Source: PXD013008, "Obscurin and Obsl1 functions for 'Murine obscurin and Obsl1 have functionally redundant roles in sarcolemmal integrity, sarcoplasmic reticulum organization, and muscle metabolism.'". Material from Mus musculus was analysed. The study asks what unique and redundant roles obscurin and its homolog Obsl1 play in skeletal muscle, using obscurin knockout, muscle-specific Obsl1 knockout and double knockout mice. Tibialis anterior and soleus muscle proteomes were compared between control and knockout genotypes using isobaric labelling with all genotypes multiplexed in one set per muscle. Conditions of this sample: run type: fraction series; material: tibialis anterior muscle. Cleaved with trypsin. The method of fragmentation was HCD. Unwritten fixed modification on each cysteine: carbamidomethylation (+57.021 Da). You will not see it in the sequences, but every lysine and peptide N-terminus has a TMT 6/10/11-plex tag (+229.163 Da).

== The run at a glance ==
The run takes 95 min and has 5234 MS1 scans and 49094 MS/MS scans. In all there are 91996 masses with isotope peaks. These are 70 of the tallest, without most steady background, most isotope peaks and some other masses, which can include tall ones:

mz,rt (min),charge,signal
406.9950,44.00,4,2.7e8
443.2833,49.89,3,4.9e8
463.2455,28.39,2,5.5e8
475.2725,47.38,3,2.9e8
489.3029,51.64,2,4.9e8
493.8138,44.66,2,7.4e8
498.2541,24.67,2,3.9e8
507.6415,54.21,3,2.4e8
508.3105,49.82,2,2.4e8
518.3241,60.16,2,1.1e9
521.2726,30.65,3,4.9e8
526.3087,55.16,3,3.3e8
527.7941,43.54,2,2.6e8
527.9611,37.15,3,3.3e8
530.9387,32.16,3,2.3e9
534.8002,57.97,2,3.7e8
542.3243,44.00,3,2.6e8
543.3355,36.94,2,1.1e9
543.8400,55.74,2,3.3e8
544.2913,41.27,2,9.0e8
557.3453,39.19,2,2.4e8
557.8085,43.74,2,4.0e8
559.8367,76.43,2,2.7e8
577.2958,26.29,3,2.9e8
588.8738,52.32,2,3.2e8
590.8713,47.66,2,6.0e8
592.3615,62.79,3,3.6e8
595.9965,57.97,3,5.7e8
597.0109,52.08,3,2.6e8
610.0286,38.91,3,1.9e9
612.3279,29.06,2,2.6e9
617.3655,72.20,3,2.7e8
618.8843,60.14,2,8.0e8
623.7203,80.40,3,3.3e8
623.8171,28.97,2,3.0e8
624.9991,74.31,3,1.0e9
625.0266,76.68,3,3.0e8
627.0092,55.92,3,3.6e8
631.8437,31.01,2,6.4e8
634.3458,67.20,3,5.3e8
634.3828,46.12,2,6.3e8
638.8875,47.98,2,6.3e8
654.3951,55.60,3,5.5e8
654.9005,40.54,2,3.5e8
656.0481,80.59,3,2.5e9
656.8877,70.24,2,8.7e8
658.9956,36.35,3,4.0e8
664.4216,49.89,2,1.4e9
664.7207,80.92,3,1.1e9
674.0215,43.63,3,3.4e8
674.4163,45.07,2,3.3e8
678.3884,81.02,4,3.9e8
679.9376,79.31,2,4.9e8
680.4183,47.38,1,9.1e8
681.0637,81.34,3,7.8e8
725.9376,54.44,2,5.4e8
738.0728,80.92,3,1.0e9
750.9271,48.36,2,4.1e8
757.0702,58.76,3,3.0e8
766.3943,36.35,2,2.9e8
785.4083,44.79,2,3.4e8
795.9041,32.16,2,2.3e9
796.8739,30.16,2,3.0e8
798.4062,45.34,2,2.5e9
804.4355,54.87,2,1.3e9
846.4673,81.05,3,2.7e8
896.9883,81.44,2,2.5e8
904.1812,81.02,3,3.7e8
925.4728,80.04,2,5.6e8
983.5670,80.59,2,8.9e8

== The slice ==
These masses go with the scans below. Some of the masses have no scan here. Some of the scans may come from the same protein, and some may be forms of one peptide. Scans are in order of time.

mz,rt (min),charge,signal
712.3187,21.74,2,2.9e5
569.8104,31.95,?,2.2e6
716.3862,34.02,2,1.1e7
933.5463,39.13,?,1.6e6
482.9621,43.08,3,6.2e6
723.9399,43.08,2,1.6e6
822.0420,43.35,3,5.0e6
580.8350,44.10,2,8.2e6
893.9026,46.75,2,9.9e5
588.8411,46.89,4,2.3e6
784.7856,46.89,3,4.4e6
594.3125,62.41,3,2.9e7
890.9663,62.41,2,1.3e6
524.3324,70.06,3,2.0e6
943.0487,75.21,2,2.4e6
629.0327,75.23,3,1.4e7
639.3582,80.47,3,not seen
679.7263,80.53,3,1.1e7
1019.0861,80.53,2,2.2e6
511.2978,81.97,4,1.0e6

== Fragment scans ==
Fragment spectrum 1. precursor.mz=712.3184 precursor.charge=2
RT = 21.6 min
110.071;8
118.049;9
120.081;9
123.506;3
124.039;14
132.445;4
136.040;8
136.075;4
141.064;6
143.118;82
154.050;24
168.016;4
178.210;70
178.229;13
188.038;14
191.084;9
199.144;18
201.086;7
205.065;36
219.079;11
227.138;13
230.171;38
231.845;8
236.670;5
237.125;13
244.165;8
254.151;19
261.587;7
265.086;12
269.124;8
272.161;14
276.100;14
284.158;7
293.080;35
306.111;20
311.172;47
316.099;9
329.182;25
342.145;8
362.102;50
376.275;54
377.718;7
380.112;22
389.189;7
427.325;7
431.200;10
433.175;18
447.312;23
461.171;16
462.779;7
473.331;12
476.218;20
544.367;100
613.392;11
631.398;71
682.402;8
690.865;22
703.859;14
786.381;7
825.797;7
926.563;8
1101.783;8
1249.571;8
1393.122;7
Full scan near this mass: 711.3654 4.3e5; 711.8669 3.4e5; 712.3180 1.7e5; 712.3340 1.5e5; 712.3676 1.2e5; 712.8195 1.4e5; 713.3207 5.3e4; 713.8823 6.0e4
Peptide call: not identified

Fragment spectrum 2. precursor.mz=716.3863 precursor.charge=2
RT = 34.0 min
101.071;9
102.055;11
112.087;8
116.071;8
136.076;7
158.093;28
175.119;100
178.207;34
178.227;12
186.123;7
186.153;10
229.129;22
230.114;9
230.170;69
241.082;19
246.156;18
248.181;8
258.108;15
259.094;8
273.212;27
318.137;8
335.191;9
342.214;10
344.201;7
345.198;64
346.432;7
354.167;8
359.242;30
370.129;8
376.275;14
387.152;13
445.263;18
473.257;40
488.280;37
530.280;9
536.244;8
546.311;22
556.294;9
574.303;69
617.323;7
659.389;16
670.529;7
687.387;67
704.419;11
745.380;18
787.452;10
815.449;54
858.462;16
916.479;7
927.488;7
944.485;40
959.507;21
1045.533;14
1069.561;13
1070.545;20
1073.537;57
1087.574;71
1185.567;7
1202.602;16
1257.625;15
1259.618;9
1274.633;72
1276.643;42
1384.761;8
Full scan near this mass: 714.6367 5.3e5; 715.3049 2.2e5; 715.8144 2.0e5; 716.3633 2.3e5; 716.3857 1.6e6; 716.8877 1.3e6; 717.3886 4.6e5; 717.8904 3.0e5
Peptide call: DQTLQEELAR, confident
Source protein: Alpha-actinin-3 (Actn3, O88990)
Fragment ions: Q immonium = 101.071, E immonium = 102.055, R-NH3 immonium = 112.087, y1-NH3 = 158.093, y1 = 175.119, y2-NH3 = 229.129, internal QT = 230.114, cleaved tag = 230.170, internal EE-H2O = 241.082, y2 = 246.156, internal QE = 258.108, internal EE = 259.094, y3-NH3 = 342.214, b1 = 345.198, y3 = 359.242, internal QEE = 387.152, a2 = 445.263, b2 = 473.257, y4 = 488.280, a3 = 546.311, b3-H2O = 556.294, b3 = 574.303, y5 = 617.323, a4 = 659.389, b4 = 687.387, y6 = 745.380, a5 = 787.452, b5 = 815.449, y7 = 858.462, b6 = 944.485, y8 = 959.507, a7 = 1045.533, y9-H2O = 1069.561, y9-NH3 = 1070.545, b7 = 1073.537, y9 = 1087.574

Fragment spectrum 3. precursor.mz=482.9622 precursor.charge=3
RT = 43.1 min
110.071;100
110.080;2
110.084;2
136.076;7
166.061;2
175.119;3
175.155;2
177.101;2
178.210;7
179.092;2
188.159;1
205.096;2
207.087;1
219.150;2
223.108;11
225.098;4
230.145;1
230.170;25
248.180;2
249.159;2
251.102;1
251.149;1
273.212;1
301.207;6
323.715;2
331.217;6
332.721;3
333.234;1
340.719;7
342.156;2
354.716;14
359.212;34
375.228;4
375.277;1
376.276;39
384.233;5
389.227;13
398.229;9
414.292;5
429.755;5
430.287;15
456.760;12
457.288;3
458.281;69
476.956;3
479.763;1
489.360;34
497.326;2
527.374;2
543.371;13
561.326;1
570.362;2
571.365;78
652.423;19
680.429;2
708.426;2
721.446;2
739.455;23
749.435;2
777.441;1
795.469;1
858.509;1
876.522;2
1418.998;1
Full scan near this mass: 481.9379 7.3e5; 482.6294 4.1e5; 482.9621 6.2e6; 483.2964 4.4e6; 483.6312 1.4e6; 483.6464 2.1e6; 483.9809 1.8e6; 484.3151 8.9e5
Peptide call: EVLHSYLK, confident
Source protein: Mitochondrial-processing peptidase subunit alpha (Pmpca, Q9DC61)
Fragment ions: H immonium = 110.071, Y immonium = 136.076, internal HS-H2O = 207.087, internal SY-CO = 223.108, internal HS = 225.098, cleaved tag = 230.170, internal SY = 251.102, internal LH = 251.149, a1 = 331.217, b4 2+ = 354.716, b1 = 359.212, y1 = 376.276, b5-H2O 2+ = 389.227, b5 2+ = 398.229, y5-H2O 2+ = 429.755, a2 = 430.287, b2 = 458.281, precursor-H2O 3+ = 476.956, b6 2+ = 479.763, y2 = 489.360, a3 = 543.371, b3 = 571.365, y3 = 652.423, a4 = 680.429, b4 = 708.426, y4-H2O = 721.446, y4 = 739.455, b5-H2O = 777.441, y5-H2O = 858.509, y5 = 876.522

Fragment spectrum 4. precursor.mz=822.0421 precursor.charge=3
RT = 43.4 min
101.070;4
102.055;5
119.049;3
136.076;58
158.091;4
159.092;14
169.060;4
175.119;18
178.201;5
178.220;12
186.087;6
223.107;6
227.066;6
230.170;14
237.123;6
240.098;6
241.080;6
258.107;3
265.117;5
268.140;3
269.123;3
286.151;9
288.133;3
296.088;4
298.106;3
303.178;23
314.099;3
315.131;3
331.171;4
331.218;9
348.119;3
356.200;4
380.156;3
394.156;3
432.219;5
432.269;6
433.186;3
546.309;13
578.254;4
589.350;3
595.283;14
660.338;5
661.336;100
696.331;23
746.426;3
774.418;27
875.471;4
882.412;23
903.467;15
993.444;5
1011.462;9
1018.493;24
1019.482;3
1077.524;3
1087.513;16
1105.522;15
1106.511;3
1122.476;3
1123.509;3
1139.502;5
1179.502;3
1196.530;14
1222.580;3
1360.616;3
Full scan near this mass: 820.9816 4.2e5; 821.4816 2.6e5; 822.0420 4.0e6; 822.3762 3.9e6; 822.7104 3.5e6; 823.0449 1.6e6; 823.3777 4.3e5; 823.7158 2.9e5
Peptide call: TTNDLEDSYGQEWTYEQR, confident
Source protein: Sodium/potassium-transporting ATPase subunit alpha-2 (Atp1a2, Q6PIE5)
Fragment ions: Q immonium = 101.070, E immonium = 102.055, Y immonium = 136.076, y1-NH3 = 158.091, W immonium = 159.092, y1 = 175.119, internal GQ = 186.087, cleaved tag = 230.170, internal TY-CO = 237.123, internal QE-H2O = 240.098, internal QE = 258.107, internal TY = 265.117, y2-NH3 = 286.151, internal WT = 288.133, y2 = 303.178, internal GQE = 315.131, b1 = 331.218, y3 = 432.219, b2 = 432.269, b3 = 546.309, y4-NH3 = 578.254, y4 = 595.283, b4 = 661.336, y5 = 696.331, a5 = 746.426, b5 = 774.418, a6 = 875.471, y6 = 882.412, b6 = 903.467, y7-H2O = 993.444, y7 = 1011.462, b7 = 1018.493, a8 = 1077.524, b8-H2O = 1087.513, b8 = 1105.522, y8-NH3 = 1122.476, y9-NH3 = 1179.502, y9 = 1196.530

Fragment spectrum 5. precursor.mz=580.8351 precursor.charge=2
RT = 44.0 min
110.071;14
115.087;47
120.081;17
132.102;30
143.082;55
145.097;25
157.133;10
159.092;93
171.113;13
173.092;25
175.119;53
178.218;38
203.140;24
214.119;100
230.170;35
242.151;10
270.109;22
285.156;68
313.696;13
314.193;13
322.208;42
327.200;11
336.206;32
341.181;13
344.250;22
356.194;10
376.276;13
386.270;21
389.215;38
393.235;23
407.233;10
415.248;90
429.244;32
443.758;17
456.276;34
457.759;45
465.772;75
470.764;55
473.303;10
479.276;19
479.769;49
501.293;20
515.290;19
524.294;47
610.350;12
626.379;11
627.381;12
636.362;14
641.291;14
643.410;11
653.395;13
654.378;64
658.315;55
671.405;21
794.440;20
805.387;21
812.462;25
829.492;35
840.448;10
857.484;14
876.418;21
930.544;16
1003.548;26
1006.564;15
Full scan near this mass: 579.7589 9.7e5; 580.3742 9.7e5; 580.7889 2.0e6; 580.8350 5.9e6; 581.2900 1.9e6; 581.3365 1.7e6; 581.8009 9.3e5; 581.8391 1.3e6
Peptide call: RSPTWTAL, confident
Source protein: Sodium/potassium-transporting ATPase subunit alpha-2 (Atp1a2, Q6PIE5)
Fragment ions: y1 = 132.102, W immonium = 159.092, y2 = 203.140, cleaved tag = 230.170, b4-H2O 2+ = 327.200, b4 2+ = 336.206, b1 = 386.270, b5 2+ = 429.244, b2-NH3 = 456.276, b6-H2O 2+ = 470.764, b2 = 473.303, b6 2+ = 479.769, b7 2+ = 515.290, a4 = 643.410, b4-H2O = 653.395, b4-NH3 = 654.378, b4 = 671.405, a5 = 829.492, b5-NH3 = 840.448, b5 = 857.484

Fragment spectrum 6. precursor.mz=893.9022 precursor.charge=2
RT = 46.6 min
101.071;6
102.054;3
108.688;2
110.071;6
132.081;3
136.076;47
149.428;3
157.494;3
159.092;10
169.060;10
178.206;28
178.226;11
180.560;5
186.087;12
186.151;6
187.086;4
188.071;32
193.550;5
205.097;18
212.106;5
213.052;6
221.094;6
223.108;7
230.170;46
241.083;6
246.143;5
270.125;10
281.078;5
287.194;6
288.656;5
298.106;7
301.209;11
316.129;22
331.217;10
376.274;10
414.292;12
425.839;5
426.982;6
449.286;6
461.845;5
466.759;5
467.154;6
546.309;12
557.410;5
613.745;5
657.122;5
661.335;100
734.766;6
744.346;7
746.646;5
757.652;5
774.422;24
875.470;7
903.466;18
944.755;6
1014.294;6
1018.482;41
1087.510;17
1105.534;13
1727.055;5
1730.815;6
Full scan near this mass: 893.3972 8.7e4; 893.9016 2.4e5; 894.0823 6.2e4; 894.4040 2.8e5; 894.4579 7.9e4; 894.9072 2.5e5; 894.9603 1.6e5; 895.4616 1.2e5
Against scan 4, the neutral mass is about 677.31 Da lighter. Shared peaks include scan 4's b1, b3, b4, b5, b6, b7 and b8. Shifted by that mass: scan 4's y6 to 205.097 (y1 here).
Peptide call: TTNDLEDSYGQEW, confident
Source protein: Sodium/potassium-transporting ATPase subunit alpha-2 (Atp1a2, Q6PIE5)
Fragment ions: Q immonium = 101.071, E immonium = 102.054, Y immonium = 136.076, W immonium = 159.092, internal GQ = 186.087, y1-H2O = 187.086, y1 = 205.097, internal YG = 221.094, cleaved tag = 230.170, y2-H2O = 316.129, b1 = 331.217, b3 = 546.309, b4 = 661.335, b5 = 774.422, a6 = 875.470, b6 = 903.466, b7 = 1018.482, b8-H2O = 1087.510, b8 = 1105.534

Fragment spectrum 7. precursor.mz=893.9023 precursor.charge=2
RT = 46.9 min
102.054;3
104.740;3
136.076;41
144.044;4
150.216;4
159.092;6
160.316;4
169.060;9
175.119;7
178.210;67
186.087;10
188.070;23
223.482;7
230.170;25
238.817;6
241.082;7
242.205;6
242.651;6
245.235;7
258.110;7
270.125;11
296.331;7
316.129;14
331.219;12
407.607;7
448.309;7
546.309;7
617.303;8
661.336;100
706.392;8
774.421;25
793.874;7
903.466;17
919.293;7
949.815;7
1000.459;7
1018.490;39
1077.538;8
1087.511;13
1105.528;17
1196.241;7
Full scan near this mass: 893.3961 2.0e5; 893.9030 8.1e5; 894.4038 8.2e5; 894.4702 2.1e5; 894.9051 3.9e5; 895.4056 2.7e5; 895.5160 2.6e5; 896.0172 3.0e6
The same precursor as scan 6 and at about the same time. Recurring here: that scan's b1, b3, b4, b5, b6, b7 and b8.
Peptide call: TTNDLEDSYGQEW, confident
Source protein: Sodium/potassium-transporting ATPase subunit alpha-2 (Atp1a2, Q6PIE5)
Fragment ions: E immonium = 102.054, Y immonium = 136.076, W immonium = 159.092, internal GQ = 186.087, cleaved tag = 230.170, internal QE = 258.110, y2-H2O = 316.129, b1 = 331.219, b3 = 546.309, b4 = 661.336, b5 = 774.421, b6 = 903.466, b7 = 1018.490, b8-H2O = 1087.511, b8 = 1105.528

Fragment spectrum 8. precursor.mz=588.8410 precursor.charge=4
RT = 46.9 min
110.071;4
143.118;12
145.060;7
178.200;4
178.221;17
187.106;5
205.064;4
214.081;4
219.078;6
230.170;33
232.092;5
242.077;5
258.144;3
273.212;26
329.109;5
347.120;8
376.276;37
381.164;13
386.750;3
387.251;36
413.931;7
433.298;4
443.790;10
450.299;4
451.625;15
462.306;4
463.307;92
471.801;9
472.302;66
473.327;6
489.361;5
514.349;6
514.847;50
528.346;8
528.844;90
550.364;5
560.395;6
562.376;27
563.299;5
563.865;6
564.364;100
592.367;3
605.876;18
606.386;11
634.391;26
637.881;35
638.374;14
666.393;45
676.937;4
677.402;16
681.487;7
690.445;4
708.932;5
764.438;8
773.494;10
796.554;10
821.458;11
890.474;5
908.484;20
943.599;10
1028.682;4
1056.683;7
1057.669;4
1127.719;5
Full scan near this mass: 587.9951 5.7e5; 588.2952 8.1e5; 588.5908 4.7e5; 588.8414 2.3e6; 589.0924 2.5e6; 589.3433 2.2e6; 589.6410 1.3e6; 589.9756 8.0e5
Peptide call: KADIGIAM[Oxidation]GISGSDVSK, confident
Source protein: Sodium/potassium-transporting ATPase subunit alpha-2 (Atp1a2, Q6PIE5)
Fragment ions: internal SG = 145.060, internal VS = 187.106, internal M[Oxidation]G = 205.064, internal SGS-H2O = 214.081, internal AM[Oxidation] = 219.078, cleaved tag = 230.170, internal SGS = 232.092, internal GIS = 258.144, internal SGSD = 347.120, y1 = 376.276, b3 2+ = 387.251, b4 2+ = 443.790, y2 = 463.307, b5 2+ = 472.302, b6 2+ = 528.844, y3 = 562.376, b7 2+ = 564.364, b8 2+ = 637.881, b9 2+ = 666.393, y4 = 677.402, y5 = 764.438, b3 = 773.494, y6 = 821.458, y7-H2O = 890.474, y7 = 908.484, b5 = 943.599, a6 = 1028.682, b6 = 1056.683, b7 = 1127.719

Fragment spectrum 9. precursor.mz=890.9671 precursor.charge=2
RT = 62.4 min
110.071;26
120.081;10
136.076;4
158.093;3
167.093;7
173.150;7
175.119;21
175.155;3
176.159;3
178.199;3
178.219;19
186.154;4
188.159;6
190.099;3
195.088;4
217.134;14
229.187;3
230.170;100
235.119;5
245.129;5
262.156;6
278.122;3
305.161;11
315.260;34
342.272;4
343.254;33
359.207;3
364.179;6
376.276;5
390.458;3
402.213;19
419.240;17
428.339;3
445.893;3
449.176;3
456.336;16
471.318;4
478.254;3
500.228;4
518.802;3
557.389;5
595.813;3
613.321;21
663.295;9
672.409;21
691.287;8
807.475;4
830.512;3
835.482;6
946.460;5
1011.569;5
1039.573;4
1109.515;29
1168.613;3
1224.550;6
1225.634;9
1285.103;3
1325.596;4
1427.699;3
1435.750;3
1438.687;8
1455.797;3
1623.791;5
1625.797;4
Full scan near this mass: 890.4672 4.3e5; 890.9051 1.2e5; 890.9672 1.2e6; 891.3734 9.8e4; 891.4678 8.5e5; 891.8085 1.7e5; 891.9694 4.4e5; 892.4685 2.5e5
Peptide call: ILTDYGFEGHPFR, confident
Source protein: NADH dehydrogenase [ubiquinone] iron-sulfur protein 3, mitochondrial (Ndufs3, Q9DCT2)
Fragment ions: H immonium = 110.071, F immonium = 120.081, Y immonium = 136.076, y1-NH3 = 158.093, internal GH-CO = 167.093, y1 = 175.119, internal GH = 195.088, internal PF-CO = 217.134, cleaved tag = 230.170, internal HP = 235.119, internal PF = 245.129, y2-NH3 = 305.161, a1 = 315.260, b1 = 343.254, y3-NH3 = 402.213, y3 = 419.240, a2 = 428.339, b2 = 456.336, b3 = 557.389, y5 = 613.321, y11 2+ = 663.295, b4 = 672.409, b5 = 835.482, y8 = 946.460, a7 = 1011.569, b7 = 1039.573, y9 = 1109.515, b8 = 1168.613, y10 = 1224.550, b9 = 1225.634, y11 = 1325.596, y12 = 1438.687

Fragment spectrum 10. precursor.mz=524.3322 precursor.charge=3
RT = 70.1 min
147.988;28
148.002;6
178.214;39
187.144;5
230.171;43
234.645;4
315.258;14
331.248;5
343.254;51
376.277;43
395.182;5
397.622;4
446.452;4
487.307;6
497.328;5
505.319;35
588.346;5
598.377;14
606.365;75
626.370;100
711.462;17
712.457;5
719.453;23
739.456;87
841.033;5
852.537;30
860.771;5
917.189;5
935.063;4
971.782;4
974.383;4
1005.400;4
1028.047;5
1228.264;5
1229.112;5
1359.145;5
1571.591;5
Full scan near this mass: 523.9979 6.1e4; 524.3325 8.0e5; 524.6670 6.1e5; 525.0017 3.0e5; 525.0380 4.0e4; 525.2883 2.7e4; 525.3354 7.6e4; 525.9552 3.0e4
Peptide call: LPGELLITEK, confident
Source protein: Myotubularin (Mtm1, Q9Z2C5)
Fragment ions: cleaved tag = 230.171, a1 = 315.258, b1 = 343.254, y1 = 376.277, y2-H2O = 487.307, b3 = 497.328, y2 = 505.319, a4 = 598.377, y3 = 606.365, b4 = 626.370, a5 = 711.462, y4 = 719.453, b5 = 739.456, b6 = 852.537

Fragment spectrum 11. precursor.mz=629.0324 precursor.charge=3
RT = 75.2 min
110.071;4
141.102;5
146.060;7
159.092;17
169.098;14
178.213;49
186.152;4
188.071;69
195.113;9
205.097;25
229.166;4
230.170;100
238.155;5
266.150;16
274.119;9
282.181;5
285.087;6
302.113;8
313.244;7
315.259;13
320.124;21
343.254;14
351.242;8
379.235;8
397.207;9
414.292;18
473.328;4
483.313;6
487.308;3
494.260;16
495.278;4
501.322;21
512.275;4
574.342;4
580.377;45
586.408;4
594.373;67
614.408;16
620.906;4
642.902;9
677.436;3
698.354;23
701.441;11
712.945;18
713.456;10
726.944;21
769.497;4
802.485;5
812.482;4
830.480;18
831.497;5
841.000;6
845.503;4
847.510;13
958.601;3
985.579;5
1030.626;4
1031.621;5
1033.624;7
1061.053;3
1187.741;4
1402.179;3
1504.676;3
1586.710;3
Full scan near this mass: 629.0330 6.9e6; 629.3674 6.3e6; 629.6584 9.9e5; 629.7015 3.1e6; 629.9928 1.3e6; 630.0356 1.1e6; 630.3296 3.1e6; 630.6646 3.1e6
Peptide call: LASLSEKPPAIDW, confident
Source protein: ATP synthase peripheral stalk subunit d, mitochondrial (Atp5pd, Q9DCX2)
Fragment ions: W immonium = 159.092, y1 = 205.097, cleaved tag = 230.170, internal PPA = 266.150, internal PAI = 282.181, y2-H2O = 302.113, a1 = 315.259, y2 = 320.124, b1 = 343.254, internal PPAI = 379.235, internal PAID = 397.207, b2 = 414.292, a3 = 473.328, b3-H2O = 483.313, internal PPAID = 494.260, b3 = 501.322, internal SEK = 574.342, b7 2+ = 594.373, b4 = 614.408, b8 2+ = 642.902, y6 = 698.354, b5 = 701.441, b10 2+ = 726.944, a6 = 802.485, b6 = 830.480, b12 2+ = 841.000, b7 = 1187.741

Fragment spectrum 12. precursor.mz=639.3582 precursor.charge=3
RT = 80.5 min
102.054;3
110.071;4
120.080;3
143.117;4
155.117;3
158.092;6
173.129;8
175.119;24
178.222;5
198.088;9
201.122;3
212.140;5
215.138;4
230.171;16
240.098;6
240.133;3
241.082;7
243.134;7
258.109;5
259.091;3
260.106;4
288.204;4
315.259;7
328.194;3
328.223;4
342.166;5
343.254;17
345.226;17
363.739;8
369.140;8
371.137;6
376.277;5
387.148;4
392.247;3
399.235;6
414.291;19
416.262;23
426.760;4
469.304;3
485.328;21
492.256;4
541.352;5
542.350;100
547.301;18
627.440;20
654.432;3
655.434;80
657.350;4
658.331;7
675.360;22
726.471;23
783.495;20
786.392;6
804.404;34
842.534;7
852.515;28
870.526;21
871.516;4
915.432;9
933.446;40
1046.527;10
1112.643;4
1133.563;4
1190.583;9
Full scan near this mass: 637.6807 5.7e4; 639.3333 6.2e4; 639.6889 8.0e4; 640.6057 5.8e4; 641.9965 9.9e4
Peptide call: LAAGLAGSLEEQMAGLR, fairly confident
Source protein: Alpha-actinin-3 (Actn3, O88990)
Fragment ions: E immonium = 102.054, y1-NH3 = 158.092, internal SL-CO = 173.129, y1 = 175.119, internal SL = 201.122, internal LE-CO = 215.138, cleaved tag = 230.171, internal EQ-H2O = 240.098, internal EE-H2O = 241.082, internal LE = 243.134, internal EQ = 258.109, internal EE = 259.091, internal QM = 260.106, y2 = 288.204, a1 = 315.259, y3-NH3 = 328.194, b1 = 343.254, y3 = 345.226, internal EEQ-H2O = 369.140, internal EEQ = 387.148, y4-NH3 = 399.235, b2 = 414.291, y4 = 416.262, b3 = 485.328, b4 = 542.350, y5 = 547.301, a5 = 627.440, b5 = 655.434, y6-NH3 = 658.331, y6 = 675.360, b6 = 726.471, b7 = 783.495, y7-H2O = 786.392, y7 = 804.404, a8 = 842.534, b8-H2O = 852.515, b8 = 870.526, y8-H2O = 915.432, y8 = 933.446, y9 = 1046.527, b10 = 1112.643, y10 = 1133.563, y11 = 1190.583

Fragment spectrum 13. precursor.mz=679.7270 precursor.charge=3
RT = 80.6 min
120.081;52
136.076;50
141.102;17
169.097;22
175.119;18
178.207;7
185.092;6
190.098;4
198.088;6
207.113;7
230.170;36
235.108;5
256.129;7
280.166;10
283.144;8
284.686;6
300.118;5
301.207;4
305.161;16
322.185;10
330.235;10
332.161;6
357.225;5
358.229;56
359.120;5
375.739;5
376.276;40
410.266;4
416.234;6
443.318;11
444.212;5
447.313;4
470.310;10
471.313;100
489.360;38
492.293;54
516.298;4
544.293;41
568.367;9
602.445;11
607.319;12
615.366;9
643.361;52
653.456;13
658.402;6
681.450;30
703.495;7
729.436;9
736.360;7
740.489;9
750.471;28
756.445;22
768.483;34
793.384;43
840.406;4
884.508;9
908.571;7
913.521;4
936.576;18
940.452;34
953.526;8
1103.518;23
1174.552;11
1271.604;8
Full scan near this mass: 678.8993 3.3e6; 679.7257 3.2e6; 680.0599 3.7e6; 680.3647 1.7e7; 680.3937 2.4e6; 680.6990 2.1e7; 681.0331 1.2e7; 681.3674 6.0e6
Peptide call: DAQVLQSFSETLLK, confident
Source protein: Tubulin-specific chaperone D (Tbcd, Q8BYA0)
Fragment ions: F immonium = 120.081, cleaved tag = 230.170, y1 = 376.276, b2 = 416.234, y2 = 489.360, a3 = 516.298, b3 = 544.293, y3 = 602.445, a4 = 615.366, b4 = 643.361, y4 = 703.495, b5 = 756.445, b6 = 884.508, b7-H2O = 953.526
Probably co-isolated: QLPLSPAYFGEDGIFR, 3+, precursor 680.36. Ions: y1 = 175.119, y2 = 322.185, b2 = 471.313, y4 = 492.293, b3 = 568.367, y5 = 607.319, b4 = 681.450, y6 = 736.360, b5 = 768.483, y7 = 793.384, b7 = 936.576, y8 = 940.452, y9 = 1103.518, y10 = 1174.552, y11 = 1271.604

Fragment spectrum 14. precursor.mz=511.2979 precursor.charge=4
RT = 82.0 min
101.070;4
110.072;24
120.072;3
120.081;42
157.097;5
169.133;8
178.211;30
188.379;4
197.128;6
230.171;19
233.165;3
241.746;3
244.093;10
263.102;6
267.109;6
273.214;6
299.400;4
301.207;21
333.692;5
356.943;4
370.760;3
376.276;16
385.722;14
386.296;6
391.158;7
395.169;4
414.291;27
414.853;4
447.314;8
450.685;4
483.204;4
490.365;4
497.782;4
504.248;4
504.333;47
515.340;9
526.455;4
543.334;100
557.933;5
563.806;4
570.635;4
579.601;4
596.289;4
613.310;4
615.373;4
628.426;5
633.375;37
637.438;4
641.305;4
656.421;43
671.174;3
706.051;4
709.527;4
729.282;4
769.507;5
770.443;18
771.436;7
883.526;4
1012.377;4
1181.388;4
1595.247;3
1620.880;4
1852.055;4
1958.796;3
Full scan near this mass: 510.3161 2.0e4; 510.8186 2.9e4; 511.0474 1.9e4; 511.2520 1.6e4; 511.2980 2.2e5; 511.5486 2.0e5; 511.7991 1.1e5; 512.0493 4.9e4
Peptide call: ALELLFDQLHEGAK, confident
Source protein: Protein-L-isoaspartate(D-aspartate) O-methyltransferase (Pcmt1, P23506)
Fragment ions: Q immonium = 101.070, H immonium = 110.072, F immonium = 120.081, cleaved tag = 230.171, internal DQ = 244.093, internal FD = 263.102, internal HE = 267.109, a1 = 273.214, b1 = 301.207, y1 = 376.276, y5 2+ = 385.722, a2 = 386.296, internal FDQ = 391.158, internal HEGA = 395.169, b2 = 414.291, y2 = 447.314, y7-NH3 2+ = 497.782, internal LFDQ = 504.248, y3 = 504.333, a3 = 515.340, b3 = 543.334, y8 2+ = 563.806, y4-H2O = 615.373, a4 = 628.426, y4 = 633.375, b4 = 656.421, b5 = 769.507, y5 = 770.443, y6 = 883.526

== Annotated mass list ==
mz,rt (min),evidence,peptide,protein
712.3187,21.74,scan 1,not assigned,-
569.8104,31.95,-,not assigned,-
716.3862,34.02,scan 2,DQTLQEELAR,Actn3
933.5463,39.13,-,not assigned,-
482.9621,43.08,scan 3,EVLHSYLK,Pmpca
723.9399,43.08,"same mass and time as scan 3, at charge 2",EVLHSYLK,Pmpca
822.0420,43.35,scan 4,TTNDLEDSYGQEWTYEQR,Atp1a2
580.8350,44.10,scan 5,RSPTWTAL,Atp1a2
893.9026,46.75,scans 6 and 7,TTNDLEDSYGQEW,Atp1a2
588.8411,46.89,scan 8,KADIGIAM[Oxidation]GISGSDVSK,Atp1a2
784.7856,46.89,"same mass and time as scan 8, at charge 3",KADIGIAM[Oxidation]GISGSDVSK,Atp1a2
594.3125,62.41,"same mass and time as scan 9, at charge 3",ILTDYGFEGHPFR,Ndufs3
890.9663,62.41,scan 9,ILTDYGFEGHPFR,Ndufs3
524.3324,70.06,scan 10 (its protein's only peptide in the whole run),LPGELLITEK,Mtm1 (rests on one peptide)
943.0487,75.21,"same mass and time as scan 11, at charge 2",LASLSEKPPAIDW,Atp5pd
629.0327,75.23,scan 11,LASLSEKPPAIDW,Atp5pd
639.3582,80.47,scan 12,LAAGLAGSLEEQMAGLR,Actn3
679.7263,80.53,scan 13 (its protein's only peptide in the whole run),DAQVLQSFSETLLK,Tbcd (rests on one peptide)
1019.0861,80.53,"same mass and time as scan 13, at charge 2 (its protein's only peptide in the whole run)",DAQVLQSFSETLLK,Tbcd (rests on one peptide)
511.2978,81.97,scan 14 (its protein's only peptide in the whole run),ALELLFDQLHEGAK,Pcmt1 (rests on one peptide)

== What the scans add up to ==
- Scans 2 and 12: 2 peptides of Alpha-actinin-3 (Actn3, O88990). These scans cover residues 628-637 and 669-685 of its 900 residues.
- Scans 4, 5, 6, 7 and 8: 4 peptides of Sodium/potassium-transporting ATPase subunit alpha-2 (Atp1a2, Q6PIE5). These scans cover residues 412-419, 724-740 and 891-908 of its 1020 residues.